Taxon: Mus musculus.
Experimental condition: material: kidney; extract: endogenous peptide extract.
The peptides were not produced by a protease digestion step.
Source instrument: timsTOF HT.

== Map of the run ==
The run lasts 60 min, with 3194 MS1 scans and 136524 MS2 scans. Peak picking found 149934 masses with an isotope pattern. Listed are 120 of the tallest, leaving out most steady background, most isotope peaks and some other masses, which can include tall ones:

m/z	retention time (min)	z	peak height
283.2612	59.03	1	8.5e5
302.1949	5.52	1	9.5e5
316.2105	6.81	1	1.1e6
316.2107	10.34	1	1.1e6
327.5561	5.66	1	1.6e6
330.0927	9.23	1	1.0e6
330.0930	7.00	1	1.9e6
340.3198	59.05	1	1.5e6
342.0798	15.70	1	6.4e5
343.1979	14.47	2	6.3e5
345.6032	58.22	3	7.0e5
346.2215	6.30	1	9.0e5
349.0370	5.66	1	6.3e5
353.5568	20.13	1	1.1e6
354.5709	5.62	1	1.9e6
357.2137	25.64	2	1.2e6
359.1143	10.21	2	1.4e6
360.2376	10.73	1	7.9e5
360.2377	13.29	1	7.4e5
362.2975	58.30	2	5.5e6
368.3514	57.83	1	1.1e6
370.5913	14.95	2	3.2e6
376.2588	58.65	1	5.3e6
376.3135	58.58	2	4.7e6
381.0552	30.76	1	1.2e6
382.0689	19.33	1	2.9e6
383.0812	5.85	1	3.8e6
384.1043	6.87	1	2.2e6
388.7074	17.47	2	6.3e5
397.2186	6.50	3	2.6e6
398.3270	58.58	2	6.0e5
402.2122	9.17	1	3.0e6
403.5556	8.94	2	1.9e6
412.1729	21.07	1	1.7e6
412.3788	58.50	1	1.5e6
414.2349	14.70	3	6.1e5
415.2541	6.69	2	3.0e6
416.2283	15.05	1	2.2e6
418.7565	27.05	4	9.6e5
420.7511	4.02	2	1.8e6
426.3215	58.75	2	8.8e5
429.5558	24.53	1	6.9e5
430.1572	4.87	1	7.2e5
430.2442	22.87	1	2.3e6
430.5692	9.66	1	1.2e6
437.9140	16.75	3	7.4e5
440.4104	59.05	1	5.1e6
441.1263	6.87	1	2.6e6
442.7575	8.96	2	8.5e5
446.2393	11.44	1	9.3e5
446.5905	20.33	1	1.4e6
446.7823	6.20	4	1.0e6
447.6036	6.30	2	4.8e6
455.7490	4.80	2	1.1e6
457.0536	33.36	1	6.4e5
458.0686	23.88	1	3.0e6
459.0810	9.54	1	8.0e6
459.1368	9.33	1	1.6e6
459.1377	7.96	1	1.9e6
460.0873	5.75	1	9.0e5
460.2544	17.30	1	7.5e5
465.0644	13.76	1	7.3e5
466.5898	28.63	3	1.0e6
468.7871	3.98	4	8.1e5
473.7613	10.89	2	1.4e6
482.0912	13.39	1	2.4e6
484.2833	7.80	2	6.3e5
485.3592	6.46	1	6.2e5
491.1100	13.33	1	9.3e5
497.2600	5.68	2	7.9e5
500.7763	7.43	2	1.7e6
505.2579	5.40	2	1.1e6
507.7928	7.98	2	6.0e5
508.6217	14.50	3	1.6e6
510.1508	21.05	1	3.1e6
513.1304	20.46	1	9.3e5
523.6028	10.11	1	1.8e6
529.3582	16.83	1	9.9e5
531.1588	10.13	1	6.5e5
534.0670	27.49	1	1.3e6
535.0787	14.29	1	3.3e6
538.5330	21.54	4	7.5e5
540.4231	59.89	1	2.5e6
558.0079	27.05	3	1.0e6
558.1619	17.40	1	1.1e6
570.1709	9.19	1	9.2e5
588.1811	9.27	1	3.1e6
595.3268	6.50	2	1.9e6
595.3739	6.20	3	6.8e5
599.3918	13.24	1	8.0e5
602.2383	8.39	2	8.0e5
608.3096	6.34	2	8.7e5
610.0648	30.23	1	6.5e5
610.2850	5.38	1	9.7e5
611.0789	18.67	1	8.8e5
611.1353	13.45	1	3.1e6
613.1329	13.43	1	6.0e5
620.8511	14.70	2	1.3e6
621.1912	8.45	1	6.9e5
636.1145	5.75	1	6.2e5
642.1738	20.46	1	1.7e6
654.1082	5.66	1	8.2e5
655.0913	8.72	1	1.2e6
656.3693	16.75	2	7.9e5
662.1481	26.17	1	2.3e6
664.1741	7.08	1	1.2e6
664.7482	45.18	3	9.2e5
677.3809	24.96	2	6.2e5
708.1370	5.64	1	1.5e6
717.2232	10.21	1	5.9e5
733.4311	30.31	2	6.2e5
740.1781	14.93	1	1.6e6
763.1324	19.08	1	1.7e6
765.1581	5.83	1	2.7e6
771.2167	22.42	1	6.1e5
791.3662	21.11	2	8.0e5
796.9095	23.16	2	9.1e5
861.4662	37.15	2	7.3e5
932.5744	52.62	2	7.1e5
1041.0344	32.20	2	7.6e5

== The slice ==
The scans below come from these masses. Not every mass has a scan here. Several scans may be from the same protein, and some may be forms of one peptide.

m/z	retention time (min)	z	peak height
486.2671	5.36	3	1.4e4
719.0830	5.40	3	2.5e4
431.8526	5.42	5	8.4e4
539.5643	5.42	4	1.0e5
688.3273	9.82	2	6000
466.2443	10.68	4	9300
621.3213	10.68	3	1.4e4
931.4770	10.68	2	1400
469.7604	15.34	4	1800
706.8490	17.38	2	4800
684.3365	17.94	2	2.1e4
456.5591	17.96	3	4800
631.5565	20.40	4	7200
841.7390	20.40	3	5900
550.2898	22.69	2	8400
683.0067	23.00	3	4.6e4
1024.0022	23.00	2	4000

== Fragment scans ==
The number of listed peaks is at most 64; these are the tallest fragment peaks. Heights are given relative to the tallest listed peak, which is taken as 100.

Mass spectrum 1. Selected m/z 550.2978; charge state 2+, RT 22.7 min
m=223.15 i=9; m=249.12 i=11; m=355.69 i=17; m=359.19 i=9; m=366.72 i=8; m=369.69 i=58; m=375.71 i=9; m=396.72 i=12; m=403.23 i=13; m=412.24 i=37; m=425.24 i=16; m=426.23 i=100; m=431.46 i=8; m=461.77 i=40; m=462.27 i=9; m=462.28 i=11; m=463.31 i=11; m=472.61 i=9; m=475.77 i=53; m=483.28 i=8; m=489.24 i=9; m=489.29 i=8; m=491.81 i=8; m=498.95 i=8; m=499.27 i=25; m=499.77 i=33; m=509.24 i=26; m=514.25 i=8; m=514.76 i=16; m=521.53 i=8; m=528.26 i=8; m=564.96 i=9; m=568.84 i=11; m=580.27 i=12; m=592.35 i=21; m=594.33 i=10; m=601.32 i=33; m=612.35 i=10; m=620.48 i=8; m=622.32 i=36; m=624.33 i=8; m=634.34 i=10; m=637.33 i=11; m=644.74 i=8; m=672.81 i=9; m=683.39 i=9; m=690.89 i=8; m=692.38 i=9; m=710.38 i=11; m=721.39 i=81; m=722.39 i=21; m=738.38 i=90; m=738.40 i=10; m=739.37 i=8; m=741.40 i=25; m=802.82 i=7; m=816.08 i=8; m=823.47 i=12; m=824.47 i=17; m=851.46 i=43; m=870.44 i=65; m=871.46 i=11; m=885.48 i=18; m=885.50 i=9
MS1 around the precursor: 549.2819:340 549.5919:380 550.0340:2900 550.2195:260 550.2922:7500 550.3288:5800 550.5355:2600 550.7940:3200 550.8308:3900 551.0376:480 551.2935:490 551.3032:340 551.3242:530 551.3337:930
Peaks accounted for: 499.27 [y4]; 612.35 [y5]; 741.40 [y6]; 870.44 [y7]; 499.77 [y8++]; 359.19 [b3]; 601.32 [b5]; 738.38 [b6]; 369.69 [b6++]; 851.46 [b7]; 426.23 [b7++]; 475.77 [b8++]; 710.38 [a6]; 823.47 [a7]; 509.24 [EELH internal]
Peptide matches: {"TKEELHLVM": "99%"}

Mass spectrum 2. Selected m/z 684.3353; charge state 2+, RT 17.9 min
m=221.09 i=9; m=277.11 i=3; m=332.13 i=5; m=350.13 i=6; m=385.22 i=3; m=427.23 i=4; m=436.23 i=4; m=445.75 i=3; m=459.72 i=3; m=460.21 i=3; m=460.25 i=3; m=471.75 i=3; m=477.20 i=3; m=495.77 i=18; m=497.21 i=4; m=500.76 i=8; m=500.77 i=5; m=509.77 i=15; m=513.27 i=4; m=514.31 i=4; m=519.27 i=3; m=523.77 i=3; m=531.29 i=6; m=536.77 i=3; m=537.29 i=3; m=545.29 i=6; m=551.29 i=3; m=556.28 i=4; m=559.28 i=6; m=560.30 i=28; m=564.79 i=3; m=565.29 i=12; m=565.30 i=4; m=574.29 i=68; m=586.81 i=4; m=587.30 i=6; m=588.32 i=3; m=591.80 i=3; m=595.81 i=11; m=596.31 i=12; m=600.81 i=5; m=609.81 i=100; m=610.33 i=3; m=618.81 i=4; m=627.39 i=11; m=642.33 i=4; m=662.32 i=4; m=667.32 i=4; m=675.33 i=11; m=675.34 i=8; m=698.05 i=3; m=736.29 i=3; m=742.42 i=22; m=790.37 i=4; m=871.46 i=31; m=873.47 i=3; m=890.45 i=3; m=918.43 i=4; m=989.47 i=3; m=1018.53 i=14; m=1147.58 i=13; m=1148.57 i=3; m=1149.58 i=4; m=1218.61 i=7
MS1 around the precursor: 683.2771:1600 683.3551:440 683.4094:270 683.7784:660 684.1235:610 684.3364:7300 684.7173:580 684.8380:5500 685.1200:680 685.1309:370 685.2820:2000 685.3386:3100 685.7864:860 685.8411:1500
Peaks accounted for: 221.09 [y2]; 350.13 [y3]; 497.21 [y4]; 514.31 [b4]; 627.39 [b5]; 742.42 [b6]; 871.46 [b7]; 436.23 [b7++]; 1018.53 [b8]; 509.77 [b8++]; 1147.58 [b9]; 574.29 [b9++]; 1218.61 [b10]; 609.81 [b10++]; 332.13 [y3-H2O]; 427.23 [b7-H2O++]; 500.77 [b8-H2O++]; 565.29 [b9-H2O++]; 600.81 [b10-H2O++]; 675.33 [parent-H2O++]; 385.22 [RID internal]; 477.20 [EFEA internal]; 513.27 [QRID internal]
Peptide matches: {"TKQRIDEFEAM": "99%"}

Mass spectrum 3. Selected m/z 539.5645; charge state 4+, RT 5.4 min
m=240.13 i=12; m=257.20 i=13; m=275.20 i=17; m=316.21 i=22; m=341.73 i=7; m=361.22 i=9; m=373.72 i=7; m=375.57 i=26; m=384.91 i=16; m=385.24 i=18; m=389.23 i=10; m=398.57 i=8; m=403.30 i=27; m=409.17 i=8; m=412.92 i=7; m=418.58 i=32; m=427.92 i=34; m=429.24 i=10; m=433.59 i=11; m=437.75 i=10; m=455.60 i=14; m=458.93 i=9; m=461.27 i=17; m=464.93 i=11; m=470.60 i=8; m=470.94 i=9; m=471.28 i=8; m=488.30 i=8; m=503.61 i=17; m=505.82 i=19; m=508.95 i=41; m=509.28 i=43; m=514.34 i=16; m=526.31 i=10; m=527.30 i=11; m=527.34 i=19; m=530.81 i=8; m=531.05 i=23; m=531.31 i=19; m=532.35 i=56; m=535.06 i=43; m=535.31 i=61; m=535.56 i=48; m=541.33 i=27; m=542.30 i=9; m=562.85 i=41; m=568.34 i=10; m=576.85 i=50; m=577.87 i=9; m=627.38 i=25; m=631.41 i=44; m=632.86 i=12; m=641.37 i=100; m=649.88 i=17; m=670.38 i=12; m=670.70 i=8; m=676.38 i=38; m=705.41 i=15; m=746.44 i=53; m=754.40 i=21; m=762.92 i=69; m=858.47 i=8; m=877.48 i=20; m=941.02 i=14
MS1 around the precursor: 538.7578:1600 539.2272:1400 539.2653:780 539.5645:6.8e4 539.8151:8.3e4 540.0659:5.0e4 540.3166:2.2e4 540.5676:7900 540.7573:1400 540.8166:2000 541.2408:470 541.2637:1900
Peaks accounted for: 275.20 [y2]; 403.30 [y3]; 532.35 [y4]; 631.41 [y5]; 316.21 [y5++]; 746.44 [y6]; 373.72 [y6++]; 437.75 [y7++]; 341.73 [b6++]; 505.82 [b9++]; 541.33 [b10++]; 361.22 [b10+++]; 576.85 [b11++]; 384.91 [b11+++]; 641.37 [b12++]; 427.92 [b12+++]; 705.41 [b13++]; 470.60 [b13+++]; 762.92 [b14++]; 508.95 [b14+++]; 941.02 [b17++]; 670.38 [b18+++]; 257.20 [y2-H2O]; 514.34 [y4-H2O]; 429.24 [y7-NH3++]; 568.34 [b11-NH3++]; 632.86 [b12-NH3++]; 754.40 [b14-NH3++]; 535.06 [parent-H2O++++]; 535.31 [parent-NH3++++]; 385.24 [b11+++ M+1]; 470.94 [b13+++ M+1]; 509.28 [b14+++ M+1]; 535.56 [parent-NH3++++ M+1]
Peptide matches: {"GIRAKRAKEAAEQDVEKKK": "99%"}

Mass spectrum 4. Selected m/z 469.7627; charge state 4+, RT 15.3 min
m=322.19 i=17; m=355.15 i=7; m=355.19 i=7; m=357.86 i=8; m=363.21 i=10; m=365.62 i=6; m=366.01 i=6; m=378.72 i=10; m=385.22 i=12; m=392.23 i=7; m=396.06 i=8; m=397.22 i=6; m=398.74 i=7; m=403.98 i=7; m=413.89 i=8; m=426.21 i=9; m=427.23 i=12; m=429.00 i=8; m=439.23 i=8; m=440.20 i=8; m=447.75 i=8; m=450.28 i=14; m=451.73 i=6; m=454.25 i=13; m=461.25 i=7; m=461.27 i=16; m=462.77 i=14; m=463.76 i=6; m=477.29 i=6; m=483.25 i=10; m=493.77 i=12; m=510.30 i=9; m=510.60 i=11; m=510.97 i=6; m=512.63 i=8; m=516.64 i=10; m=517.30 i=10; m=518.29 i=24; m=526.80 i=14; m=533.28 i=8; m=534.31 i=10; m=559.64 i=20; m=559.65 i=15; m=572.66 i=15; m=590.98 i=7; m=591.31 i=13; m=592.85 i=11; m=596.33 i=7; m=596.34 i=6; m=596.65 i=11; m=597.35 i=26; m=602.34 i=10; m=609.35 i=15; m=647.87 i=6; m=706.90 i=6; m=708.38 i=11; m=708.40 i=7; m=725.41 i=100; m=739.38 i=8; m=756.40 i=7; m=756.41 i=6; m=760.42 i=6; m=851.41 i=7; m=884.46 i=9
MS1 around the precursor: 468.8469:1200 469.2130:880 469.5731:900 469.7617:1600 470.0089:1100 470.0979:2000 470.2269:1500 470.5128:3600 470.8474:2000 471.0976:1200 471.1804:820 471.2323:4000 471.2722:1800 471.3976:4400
Peaks accounted for: 322.19 [y2]; 450.28 [y3]; 597.35 [y4]; 725.41 [y5]; 363.21 [y5++]; 461.27 [y7++]; 518.29 [y8++]; 559.64 [y13+++]; 602.34 [y14+++]; 427.23 [b11+++]; 708.38 [y5-NH3]; 385.22 [EVR internal]; 439.23 [NPVQ internal]
Peptide matches: {"AQEVRKENPVQFKFR": "99%"}

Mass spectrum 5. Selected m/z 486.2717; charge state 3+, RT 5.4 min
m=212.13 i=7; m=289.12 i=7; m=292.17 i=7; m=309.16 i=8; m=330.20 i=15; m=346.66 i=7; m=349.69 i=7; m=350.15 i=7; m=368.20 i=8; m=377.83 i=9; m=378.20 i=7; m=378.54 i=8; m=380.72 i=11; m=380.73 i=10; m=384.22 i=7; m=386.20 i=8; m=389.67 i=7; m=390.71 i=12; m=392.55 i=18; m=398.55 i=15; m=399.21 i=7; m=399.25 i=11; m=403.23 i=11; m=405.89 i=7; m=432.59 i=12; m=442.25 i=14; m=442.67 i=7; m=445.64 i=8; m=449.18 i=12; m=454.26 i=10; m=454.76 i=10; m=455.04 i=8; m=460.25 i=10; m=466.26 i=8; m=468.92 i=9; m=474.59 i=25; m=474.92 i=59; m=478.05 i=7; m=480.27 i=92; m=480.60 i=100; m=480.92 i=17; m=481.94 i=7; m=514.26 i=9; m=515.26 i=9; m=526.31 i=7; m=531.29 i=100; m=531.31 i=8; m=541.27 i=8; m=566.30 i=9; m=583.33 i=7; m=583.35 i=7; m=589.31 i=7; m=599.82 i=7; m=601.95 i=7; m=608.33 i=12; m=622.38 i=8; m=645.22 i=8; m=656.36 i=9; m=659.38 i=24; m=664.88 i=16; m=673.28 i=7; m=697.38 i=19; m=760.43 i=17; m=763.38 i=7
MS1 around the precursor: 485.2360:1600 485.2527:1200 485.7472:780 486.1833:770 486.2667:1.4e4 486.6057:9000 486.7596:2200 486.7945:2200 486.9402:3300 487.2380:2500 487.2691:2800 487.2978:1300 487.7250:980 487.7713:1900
Peaks accounted for: 403.23 [y3]; 531.29 [y4]; 659.38 [y5]; 330.20 [y5++]; 760.43 [y6]; 380.72 [y6++]; 466.26 [y8++]; 608.33 [y10++]; 405.89 [y10+++]; 664.88 [y11++]; 526.31 [b4]; 583.33 [b5]; 292.17 [b5++]; 697.38 [b6]; 386.20 [y3-NH3]; 514.26 [y4-NH3]; 599.82 [y10-NH3++]; 656.36 [y11-NH3++]; 566.30 [b5-NH3]; 390.71 [b7-H2O++]; 454.76 [b8-H2O++]; 480.27 [parent-H2O+++]; 480.60 [parent-NH3+++]
Peptide matches: {"QIRQGNTKQRID": "99%"}

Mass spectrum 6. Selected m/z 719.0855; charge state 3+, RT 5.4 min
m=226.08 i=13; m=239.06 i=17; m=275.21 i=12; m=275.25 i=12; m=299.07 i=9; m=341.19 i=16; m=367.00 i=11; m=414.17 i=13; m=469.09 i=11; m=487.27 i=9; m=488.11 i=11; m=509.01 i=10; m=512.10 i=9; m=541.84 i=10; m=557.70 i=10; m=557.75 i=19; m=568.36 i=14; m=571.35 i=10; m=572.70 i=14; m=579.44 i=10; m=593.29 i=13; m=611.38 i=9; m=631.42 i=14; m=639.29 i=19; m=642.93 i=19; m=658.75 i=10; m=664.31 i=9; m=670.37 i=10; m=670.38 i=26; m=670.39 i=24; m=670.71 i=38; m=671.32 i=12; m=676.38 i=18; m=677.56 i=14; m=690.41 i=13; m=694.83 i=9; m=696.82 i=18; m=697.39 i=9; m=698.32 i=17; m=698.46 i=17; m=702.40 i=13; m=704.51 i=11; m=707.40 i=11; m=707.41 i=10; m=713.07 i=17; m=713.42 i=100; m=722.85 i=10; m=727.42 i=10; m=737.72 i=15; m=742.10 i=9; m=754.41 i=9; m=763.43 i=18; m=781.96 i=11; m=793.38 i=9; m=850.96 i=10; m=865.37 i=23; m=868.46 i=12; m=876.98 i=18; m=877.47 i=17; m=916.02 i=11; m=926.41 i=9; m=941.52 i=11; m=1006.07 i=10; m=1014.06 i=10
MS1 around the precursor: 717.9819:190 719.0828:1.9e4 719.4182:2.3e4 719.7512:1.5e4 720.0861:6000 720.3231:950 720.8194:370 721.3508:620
Peaks accounted for: 275.21 [y2]; 631.42 [y5]; 876.98 [b16++]; 754.41 [b14-NH3++]; 868.46 [b16-NH3++]; 713.07 [parent-H2O+++]; 713.42 [parent-NH3+++]
Peptide matches: {"GIRAKRAKEAAEQDVEKKK": "60%"}

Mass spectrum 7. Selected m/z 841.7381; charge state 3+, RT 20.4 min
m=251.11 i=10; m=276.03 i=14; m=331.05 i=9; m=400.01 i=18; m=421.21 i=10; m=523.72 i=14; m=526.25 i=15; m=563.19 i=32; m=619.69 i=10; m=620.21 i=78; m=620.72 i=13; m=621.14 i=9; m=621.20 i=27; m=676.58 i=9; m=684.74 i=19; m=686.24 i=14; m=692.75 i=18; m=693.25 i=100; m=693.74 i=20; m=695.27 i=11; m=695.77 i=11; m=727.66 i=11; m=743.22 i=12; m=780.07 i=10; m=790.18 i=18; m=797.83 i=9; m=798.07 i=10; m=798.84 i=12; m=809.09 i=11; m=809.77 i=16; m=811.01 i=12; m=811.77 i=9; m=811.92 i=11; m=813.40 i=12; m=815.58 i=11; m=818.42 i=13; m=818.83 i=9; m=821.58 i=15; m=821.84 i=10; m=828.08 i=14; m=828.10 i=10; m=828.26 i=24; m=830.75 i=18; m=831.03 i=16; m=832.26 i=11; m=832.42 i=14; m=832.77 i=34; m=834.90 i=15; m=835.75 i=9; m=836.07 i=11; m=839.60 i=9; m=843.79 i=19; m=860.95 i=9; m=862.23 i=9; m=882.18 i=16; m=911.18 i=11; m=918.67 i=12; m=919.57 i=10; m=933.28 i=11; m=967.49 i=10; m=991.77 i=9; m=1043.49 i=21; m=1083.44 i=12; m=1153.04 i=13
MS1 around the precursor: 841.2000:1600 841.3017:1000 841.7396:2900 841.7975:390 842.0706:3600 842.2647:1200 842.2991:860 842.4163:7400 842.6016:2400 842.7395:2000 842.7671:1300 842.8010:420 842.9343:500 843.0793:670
Peaks accounted for: 526.25 [y5]; 251.11 [b2]; 421.21 [b4]; 1153.04 [b20++]; 1043.49 [y18-NH3++]; 835.75 [parent-H2O+++]; 836.07 [parent-NH3+++]
Peptide matches: {"SYAVQAKFGDYNKEMHKSGYLS": "60%"}

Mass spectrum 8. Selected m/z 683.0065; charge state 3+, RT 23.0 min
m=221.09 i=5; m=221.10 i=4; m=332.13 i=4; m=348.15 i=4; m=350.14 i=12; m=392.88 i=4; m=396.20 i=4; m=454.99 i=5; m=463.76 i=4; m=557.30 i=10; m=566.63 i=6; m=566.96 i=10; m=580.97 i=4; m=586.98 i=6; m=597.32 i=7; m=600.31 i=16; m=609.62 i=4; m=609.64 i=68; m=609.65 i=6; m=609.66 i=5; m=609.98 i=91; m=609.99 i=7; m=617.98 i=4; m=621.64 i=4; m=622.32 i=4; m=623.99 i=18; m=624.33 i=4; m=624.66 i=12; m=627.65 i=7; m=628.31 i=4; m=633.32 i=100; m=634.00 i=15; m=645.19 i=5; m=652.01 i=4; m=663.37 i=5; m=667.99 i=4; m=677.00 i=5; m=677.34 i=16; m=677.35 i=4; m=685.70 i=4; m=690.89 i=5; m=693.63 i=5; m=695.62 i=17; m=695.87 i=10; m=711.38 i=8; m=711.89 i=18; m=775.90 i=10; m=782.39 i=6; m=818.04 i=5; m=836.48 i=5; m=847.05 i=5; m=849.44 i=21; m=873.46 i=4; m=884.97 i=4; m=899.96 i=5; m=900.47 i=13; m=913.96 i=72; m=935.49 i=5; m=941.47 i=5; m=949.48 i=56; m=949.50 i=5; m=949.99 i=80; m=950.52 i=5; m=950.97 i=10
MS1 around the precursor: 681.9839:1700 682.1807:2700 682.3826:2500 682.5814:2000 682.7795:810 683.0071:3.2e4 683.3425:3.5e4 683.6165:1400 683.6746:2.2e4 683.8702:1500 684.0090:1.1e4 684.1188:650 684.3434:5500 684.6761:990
Against scan 2, this peptide measures about 679.34 Da heavier. Shared peaks include scan 2's y2 and y3. Shifted by that mass, divided by the ion's charge: scan 2's b7++ to 775.90 (b13++ here), b8++ to 849.44 (b14++ here), b9++ to 913.96 (b15++ here), b10++ to 949.48 (b16++ here).
Peaks accounted for: 221.10 [y2]; 350.14 [y3]; 597.32 [b10++]; 711.38 [b12++]; 775.90 [b13++]; 849.44 [b14++]; 913.96 [b15++]; 949.48 [b16++]; 332.13 [y3-H2O]; 677.00 [parent-H2O+++]; 677.34 [parent-NH3+++]; 949.99 [b16++ M+1]
Peptide matches: {"[Gln->pyro-Glu]-QIRQGNTKQRIDEFEAM": "90%"}

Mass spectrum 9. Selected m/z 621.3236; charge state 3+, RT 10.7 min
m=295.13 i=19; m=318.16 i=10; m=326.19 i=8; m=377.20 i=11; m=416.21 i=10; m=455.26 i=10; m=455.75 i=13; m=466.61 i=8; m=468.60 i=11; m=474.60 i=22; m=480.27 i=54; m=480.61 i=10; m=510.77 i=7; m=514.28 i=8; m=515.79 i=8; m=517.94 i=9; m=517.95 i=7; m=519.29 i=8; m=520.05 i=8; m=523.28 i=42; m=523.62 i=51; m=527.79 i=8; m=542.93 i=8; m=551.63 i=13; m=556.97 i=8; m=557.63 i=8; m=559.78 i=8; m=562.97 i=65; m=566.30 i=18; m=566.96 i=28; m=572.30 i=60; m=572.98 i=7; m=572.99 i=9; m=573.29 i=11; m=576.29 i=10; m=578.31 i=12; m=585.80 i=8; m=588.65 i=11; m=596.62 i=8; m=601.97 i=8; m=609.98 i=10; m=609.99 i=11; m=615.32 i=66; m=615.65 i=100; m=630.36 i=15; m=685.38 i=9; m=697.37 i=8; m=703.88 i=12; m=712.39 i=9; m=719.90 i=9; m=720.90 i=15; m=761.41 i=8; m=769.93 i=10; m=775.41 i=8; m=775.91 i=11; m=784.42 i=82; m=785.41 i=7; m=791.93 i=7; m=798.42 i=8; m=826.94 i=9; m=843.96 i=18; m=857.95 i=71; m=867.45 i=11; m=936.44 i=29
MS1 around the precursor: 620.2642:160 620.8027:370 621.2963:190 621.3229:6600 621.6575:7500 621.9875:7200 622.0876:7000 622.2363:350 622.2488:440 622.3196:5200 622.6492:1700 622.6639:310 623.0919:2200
Against scan 5, this peptide measures about 405.16 Da heavier. Shared peaks include scan 5's b6. Moved by the same mass, divided by the ion's charge: scan 5's y4 to 936.44 (y7 here), y11++ to 867.45 (y14++ here).
Peaks accounted for: 295.13 [y2]; 936.44 [y7]; 867.45 [y14++]; 697.37 [b6]; 798.42 [b7]; 527.79 [b9++]; 719.90 [b12++]; 784.42 [b13++]; 857.95 [b14++]; 566.30 [b5-NH3]; 775.41 [b13-H2O++]; 775.91 [b13-NH3++]; 615.32 [parent-H2O+++]; 615.65 [parent-NH3+++]
Peptide matches: {"QIRQGNTKQRIDEFE": "99%"}

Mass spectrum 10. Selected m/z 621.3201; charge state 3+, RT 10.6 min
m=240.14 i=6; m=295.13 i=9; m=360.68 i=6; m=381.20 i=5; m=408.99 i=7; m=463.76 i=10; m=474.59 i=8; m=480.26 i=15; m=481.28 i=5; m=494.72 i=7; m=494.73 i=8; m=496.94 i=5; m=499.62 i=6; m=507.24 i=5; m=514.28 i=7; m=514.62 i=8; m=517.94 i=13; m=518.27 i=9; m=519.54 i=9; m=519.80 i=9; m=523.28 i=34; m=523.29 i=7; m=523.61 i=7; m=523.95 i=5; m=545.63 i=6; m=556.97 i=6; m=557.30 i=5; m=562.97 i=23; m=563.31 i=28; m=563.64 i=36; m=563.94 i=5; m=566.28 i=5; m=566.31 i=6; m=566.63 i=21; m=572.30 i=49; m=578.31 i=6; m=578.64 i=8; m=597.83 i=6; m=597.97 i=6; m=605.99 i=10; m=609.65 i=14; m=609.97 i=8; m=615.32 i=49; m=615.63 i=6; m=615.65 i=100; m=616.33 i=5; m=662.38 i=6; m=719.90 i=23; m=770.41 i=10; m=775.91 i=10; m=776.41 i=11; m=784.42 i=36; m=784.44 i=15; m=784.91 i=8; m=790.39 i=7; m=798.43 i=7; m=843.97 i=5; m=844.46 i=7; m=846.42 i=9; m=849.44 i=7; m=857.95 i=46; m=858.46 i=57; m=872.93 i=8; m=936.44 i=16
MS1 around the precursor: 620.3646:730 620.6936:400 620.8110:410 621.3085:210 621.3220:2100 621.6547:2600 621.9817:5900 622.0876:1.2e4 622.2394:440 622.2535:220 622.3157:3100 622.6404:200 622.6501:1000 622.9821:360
The same precursor as scan 9 and at about the same time. Shared peaks include scan 9's b7, b12++, b13++, b14++, y2 and y7.
Peaks accounted for: 295.13 [y2]; 936.44 [y7]; 578.64 [y14+++]; 798.43 [b7]; 463.76 [b8++]; 662.38 [b11++]; 719.90 [b12++]; 784.42 [b13++]; 857.95 [b14++]; 566.31 [b5-NH3]; 775.91 [b13-NH3++]; 849.44 [b14-NH3++]; 615.32 [parent-H2O+++]; 615.65 [parent-NH3+++]; 776.41 [b13-NH3++ M+1]; 858.46 [b14++ M+1]
Peptide matches: {"QIRQGNTKQRIDEFE": "90%"}

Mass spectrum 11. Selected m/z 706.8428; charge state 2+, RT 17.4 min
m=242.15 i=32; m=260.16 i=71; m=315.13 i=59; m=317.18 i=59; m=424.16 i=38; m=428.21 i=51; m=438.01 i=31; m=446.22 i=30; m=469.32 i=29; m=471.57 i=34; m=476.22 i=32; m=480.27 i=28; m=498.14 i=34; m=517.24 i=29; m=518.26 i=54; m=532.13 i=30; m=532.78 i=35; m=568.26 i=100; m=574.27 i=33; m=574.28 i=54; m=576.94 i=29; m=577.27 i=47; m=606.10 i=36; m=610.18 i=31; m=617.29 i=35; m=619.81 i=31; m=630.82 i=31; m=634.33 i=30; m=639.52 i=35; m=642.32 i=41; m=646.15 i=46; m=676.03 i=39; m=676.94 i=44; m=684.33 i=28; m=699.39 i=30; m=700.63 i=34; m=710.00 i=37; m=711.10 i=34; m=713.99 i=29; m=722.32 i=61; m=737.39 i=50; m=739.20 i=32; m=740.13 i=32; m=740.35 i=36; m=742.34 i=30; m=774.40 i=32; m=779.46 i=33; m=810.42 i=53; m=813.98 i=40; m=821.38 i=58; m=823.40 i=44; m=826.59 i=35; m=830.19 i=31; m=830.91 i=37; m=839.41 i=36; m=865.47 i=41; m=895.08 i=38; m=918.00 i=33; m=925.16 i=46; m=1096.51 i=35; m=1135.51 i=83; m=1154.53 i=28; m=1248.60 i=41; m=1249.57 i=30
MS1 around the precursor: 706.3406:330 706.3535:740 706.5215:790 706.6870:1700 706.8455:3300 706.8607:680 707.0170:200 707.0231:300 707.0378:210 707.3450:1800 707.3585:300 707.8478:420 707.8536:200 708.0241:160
Peaks accounted for: 260.16 [y2]; 317.18 [y3]; 446.22 [y4]; 574.28 [y5]; 810.42 [y7]; 642.32 [y11++]; 740.35 [b6]; 839.41 [b7]; 1096.51 [b9]; 577.27 [b10++]; 428.21 [y4-H2O]; 722.32 [b6-H2O]; 821.38 [b7-H2O]; 1135.51 [b10-H2O]; 568.26 [b10-H2O++]; 1248.60 [b11-H2O]; 1249.57 [b11-NH3]
Peptide matches: {"EPVNYHVQEGLQ": "99%"}

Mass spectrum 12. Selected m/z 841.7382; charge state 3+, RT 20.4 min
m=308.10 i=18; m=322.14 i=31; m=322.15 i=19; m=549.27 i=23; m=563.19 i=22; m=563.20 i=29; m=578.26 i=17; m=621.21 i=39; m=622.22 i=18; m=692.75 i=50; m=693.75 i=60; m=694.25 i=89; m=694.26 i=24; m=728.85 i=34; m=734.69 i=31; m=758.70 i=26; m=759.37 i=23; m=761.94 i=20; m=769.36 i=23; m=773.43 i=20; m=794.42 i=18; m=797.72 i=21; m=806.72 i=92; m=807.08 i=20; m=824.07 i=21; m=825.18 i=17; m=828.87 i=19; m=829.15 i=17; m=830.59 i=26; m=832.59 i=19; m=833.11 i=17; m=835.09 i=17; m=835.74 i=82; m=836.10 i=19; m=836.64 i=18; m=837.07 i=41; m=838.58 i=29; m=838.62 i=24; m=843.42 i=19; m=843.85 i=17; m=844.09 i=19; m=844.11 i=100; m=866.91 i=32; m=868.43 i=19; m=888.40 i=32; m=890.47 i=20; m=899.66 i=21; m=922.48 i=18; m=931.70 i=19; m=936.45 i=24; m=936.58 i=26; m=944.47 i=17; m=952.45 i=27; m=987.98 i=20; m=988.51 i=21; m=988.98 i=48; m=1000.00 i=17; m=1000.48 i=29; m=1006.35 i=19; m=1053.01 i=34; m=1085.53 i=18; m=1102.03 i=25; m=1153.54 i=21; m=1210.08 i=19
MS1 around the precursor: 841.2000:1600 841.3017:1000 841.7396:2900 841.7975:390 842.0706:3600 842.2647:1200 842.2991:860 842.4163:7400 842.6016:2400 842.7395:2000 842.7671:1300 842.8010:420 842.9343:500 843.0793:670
Peaks accounted for: 728.85 [y12++]; 888.40 [y15++]; 952.45 [y16++]; 987.98 [y17++]; 734.69 [y19+++]; 322.14 [b3]; 549.27 [b5]; 866.91 [b15++]; 1210.08 [y21-NH3++]; 835.74 [parent-H2O+++]
Peptide matches: {"SYAVQAKFGDYNKEMHKSGYLS": "90%"}

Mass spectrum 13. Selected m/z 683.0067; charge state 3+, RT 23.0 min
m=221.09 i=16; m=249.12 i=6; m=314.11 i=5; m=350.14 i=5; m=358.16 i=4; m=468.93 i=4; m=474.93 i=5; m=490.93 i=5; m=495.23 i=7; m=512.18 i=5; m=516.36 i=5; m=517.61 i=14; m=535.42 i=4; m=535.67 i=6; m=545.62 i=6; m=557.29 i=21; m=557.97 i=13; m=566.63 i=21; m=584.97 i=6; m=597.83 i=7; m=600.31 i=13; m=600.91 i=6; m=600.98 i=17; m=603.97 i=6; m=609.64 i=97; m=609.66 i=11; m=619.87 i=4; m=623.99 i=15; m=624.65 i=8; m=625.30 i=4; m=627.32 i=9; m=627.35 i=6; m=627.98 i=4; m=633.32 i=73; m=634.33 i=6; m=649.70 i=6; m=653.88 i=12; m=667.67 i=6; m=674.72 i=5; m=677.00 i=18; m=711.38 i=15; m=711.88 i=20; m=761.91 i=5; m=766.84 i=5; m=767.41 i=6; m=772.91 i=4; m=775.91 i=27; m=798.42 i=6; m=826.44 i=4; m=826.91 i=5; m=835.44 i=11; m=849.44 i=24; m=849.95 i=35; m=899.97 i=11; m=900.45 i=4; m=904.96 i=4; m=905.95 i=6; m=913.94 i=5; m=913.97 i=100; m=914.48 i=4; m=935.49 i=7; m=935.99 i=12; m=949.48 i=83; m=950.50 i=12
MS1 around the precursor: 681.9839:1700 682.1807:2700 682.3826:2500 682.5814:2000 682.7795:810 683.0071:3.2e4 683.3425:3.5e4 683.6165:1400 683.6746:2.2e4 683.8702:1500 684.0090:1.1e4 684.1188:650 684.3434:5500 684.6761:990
Same precursor as scan 8 and at about the same time. Shared peaks include scan 8's b12++, b13++, b14++, b15++, b16++ and y3.
Peaks accounted for: 350.14 [y3]; 653.88 [b11++]; 711.38 [b12++]; 775.91 [b13++]; 849.44 [b14++]; 913.97 [b15++]; 949.48 [b16++]; 625.30 [y10-NH3++]; 904.96 [b15-H2O++]; 677.00 [parent-H2O+++]; 358.16 [IDE internal]; 711.88 [b12++ M+1]
Peptide matches: {"[Gln->pyro-Glu]-QIRQGNTKQRIDEFEAM": "90%"}

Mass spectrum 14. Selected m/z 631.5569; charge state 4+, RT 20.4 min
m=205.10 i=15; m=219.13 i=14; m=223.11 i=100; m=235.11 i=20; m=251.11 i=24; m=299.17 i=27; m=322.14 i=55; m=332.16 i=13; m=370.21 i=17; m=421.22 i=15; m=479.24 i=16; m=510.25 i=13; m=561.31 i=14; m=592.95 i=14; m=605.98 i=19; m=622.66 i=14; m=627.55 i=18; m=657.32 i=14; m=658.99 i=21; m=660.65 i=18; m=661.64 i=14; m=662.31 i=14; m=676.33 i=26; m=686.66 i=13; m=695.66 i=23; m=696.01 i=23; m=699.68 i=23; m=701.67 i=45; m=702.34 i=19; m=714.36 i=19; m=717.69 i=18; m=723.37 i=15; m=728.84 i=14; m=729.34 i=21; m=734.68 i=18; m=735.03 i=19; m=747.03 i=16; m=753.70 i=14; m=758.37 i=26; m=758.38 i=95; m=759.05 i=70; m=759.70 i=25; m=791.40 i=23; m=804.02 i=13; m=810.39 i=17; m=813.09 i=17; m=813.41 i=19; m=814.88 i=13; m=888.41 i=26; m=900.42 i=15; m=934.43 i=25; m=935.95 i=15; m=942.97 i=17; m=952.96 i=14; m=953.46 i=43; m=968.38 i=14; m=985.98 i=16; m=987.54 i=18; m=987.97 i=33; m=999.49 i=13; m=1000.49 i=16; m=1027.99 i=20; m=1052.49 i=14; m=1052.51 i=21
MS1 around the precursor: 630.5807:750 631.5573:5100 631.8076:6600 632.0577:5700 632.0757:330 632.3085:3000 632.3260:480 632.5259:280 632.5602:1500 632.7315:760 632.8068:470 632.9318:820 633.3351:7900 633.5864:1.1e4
Same neutral mass as scan 12, in a different charge state and at about the same time. Shared peaks include that scan's b3, y12++, y15++, y17++ and y19+++.
Peaks accounted for: 791.40 [y7]; 728.84 [y12++]; 814.88 [y14++]; 888.41 [y15++]; 987.97 [y17++]; 658.99 [y17+++]; 701.67 [y18+++]; 734.68 [y19+++]; 758.38 [y20+++]; 251.11 [b2]; 322.14 [b3]; 999.49 [b17++]; 695.66 [b18+++]; 223.11 [a2]; 370.21 [AVQA internal]; 729.34 [y12++ M+1]
Peptide matches: {"SYAVQAKFGDYNKEMHKSGYLS": "90%"}

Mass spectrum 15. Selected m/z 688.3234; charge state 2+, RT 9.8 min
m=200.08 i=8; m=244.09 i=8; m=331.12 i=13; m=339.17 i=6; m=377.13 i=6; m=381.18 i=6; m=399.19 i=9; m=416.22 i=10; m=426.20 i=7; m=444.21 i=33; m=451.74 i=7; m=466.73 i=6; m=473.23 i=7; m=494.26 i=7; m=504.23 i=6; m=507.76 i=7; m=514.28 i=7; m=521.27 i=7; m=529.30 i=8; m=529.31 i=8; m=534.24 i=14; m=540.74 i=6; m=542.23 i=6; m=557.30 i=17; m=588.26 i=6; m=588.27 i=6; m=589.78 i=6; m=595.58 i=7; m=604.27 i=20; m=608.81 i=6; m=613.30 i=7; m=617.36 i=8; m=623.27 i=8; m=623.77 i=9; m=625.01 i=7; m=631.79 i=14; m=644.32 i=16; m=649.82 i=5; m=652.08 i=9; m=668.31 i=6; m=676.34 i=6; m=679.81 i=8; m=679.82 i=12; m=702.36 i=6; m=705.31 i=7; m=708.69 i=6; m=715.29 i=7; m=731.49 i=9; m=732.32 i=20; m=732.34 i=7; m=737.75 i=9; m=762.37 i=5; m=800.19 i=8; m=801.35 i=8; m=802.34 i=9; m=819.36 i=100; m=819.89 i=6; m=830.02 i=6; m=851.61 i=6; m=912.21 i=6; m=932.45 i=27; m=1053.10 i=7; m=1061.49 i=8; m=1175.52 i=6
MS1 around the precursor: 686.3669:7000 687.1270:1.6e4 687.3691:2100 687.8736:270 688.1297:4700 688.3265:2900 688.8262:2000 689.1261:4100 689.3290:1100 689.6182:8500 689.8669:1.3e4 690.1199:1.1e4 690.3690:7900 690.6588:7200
Peaks accounted for: 377.13 [y3]; 604.27 [y5]; 732.32 [y6]; 819.36 [y7]; 932.45 [y8]; 466.73 [y8++]; 1061.49 [y9]; 1175.52 [y10]; 588.27 [y10++]; 631.79 [y11++]; 444.21 [b4]; 557.30 [b5]; 644.32 [b6]; 715.29 [y6-NH3]; 801.35 [y7-H2O]; 802.34 [y7-NH3]; 623.27 [y11-NH3++]; 426.20 [b4-H2O]; 613.30 [b11-H2O++]; 416.22 [a4]; 529.30 [a5]; 679.81 [parent-NH3++]; 331.12 [SNE internal]; 623.77 [y11-NH3++ M+1]
Peptide matches: {"LSNELSQARDEN": "99%"}

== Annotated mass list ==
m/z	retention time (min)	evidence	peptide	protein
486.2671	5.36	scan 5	QIRQGNTKQRID	Ezr (or a close relative)
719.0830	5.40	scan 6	GIRAKRAKEAAEQDVEKKK (uncertain)	Rpl13, if the peptide is right
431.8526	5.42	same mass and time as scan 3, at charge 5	GIRAKRAKEAAEQDVEKKK	Rpl13
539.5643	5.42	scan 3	GIRAKRAKEAAEQDVEKKK	Rpl13
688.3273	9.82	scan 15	LSNELSQARDEN	Ezr
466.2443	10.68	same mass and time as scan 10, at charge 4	QIRQGNTKQRIDEFE	Ezr (or a close relative)
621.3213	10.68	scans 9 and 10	QIRQGNTKQRIDEFE	Ezr (or a close relative)
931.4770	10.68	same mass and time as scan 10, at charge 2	QIRQGNTKQRIDEFE	Ezr (or a close relative)
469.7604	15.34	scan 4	AQEVRKENPVQFKFR	Ezr
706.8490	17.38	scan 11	EPVNYHVQEGLQ	Ezr
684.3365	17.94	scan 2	TKQRIDEFEAM	Ezr (or a close relative)
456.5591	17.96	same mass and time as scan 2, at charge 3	TKQRIDEFEAM	Ezr (or a close relative)
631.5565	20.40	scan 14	SYAVQAKFGDYNKEMHKSGYLS	Ezr
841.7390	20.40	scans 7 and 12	SYAVQAKFGDYNKEMHKSGYLS	Ezr
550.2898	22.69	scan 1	TKEELHLVM	Ezr
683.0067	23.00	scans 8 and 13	[Gln->pyro-Glu]-QIRQGNTKQRIDEFEAM	Ezr (or a close relative)
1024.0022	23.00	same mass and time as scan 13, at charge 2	[Gln->pyro-Glu]-QIRQGNTKQRIDEFEAM	Ezr (or a close relative)

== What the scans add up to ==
- Scans 1, 2, 4, 5, 8, 9, 10, 11, 12, 13, 14 and 15: 9 peptides of Ezrin (Ezr, P26040). These scans cover residues 67-81, 127-148, 459-467, 479-490, 534-545 and 570-586 of its 586 residues. 4 of the peptides could also come from a close relative. Scan 7 may belong here too.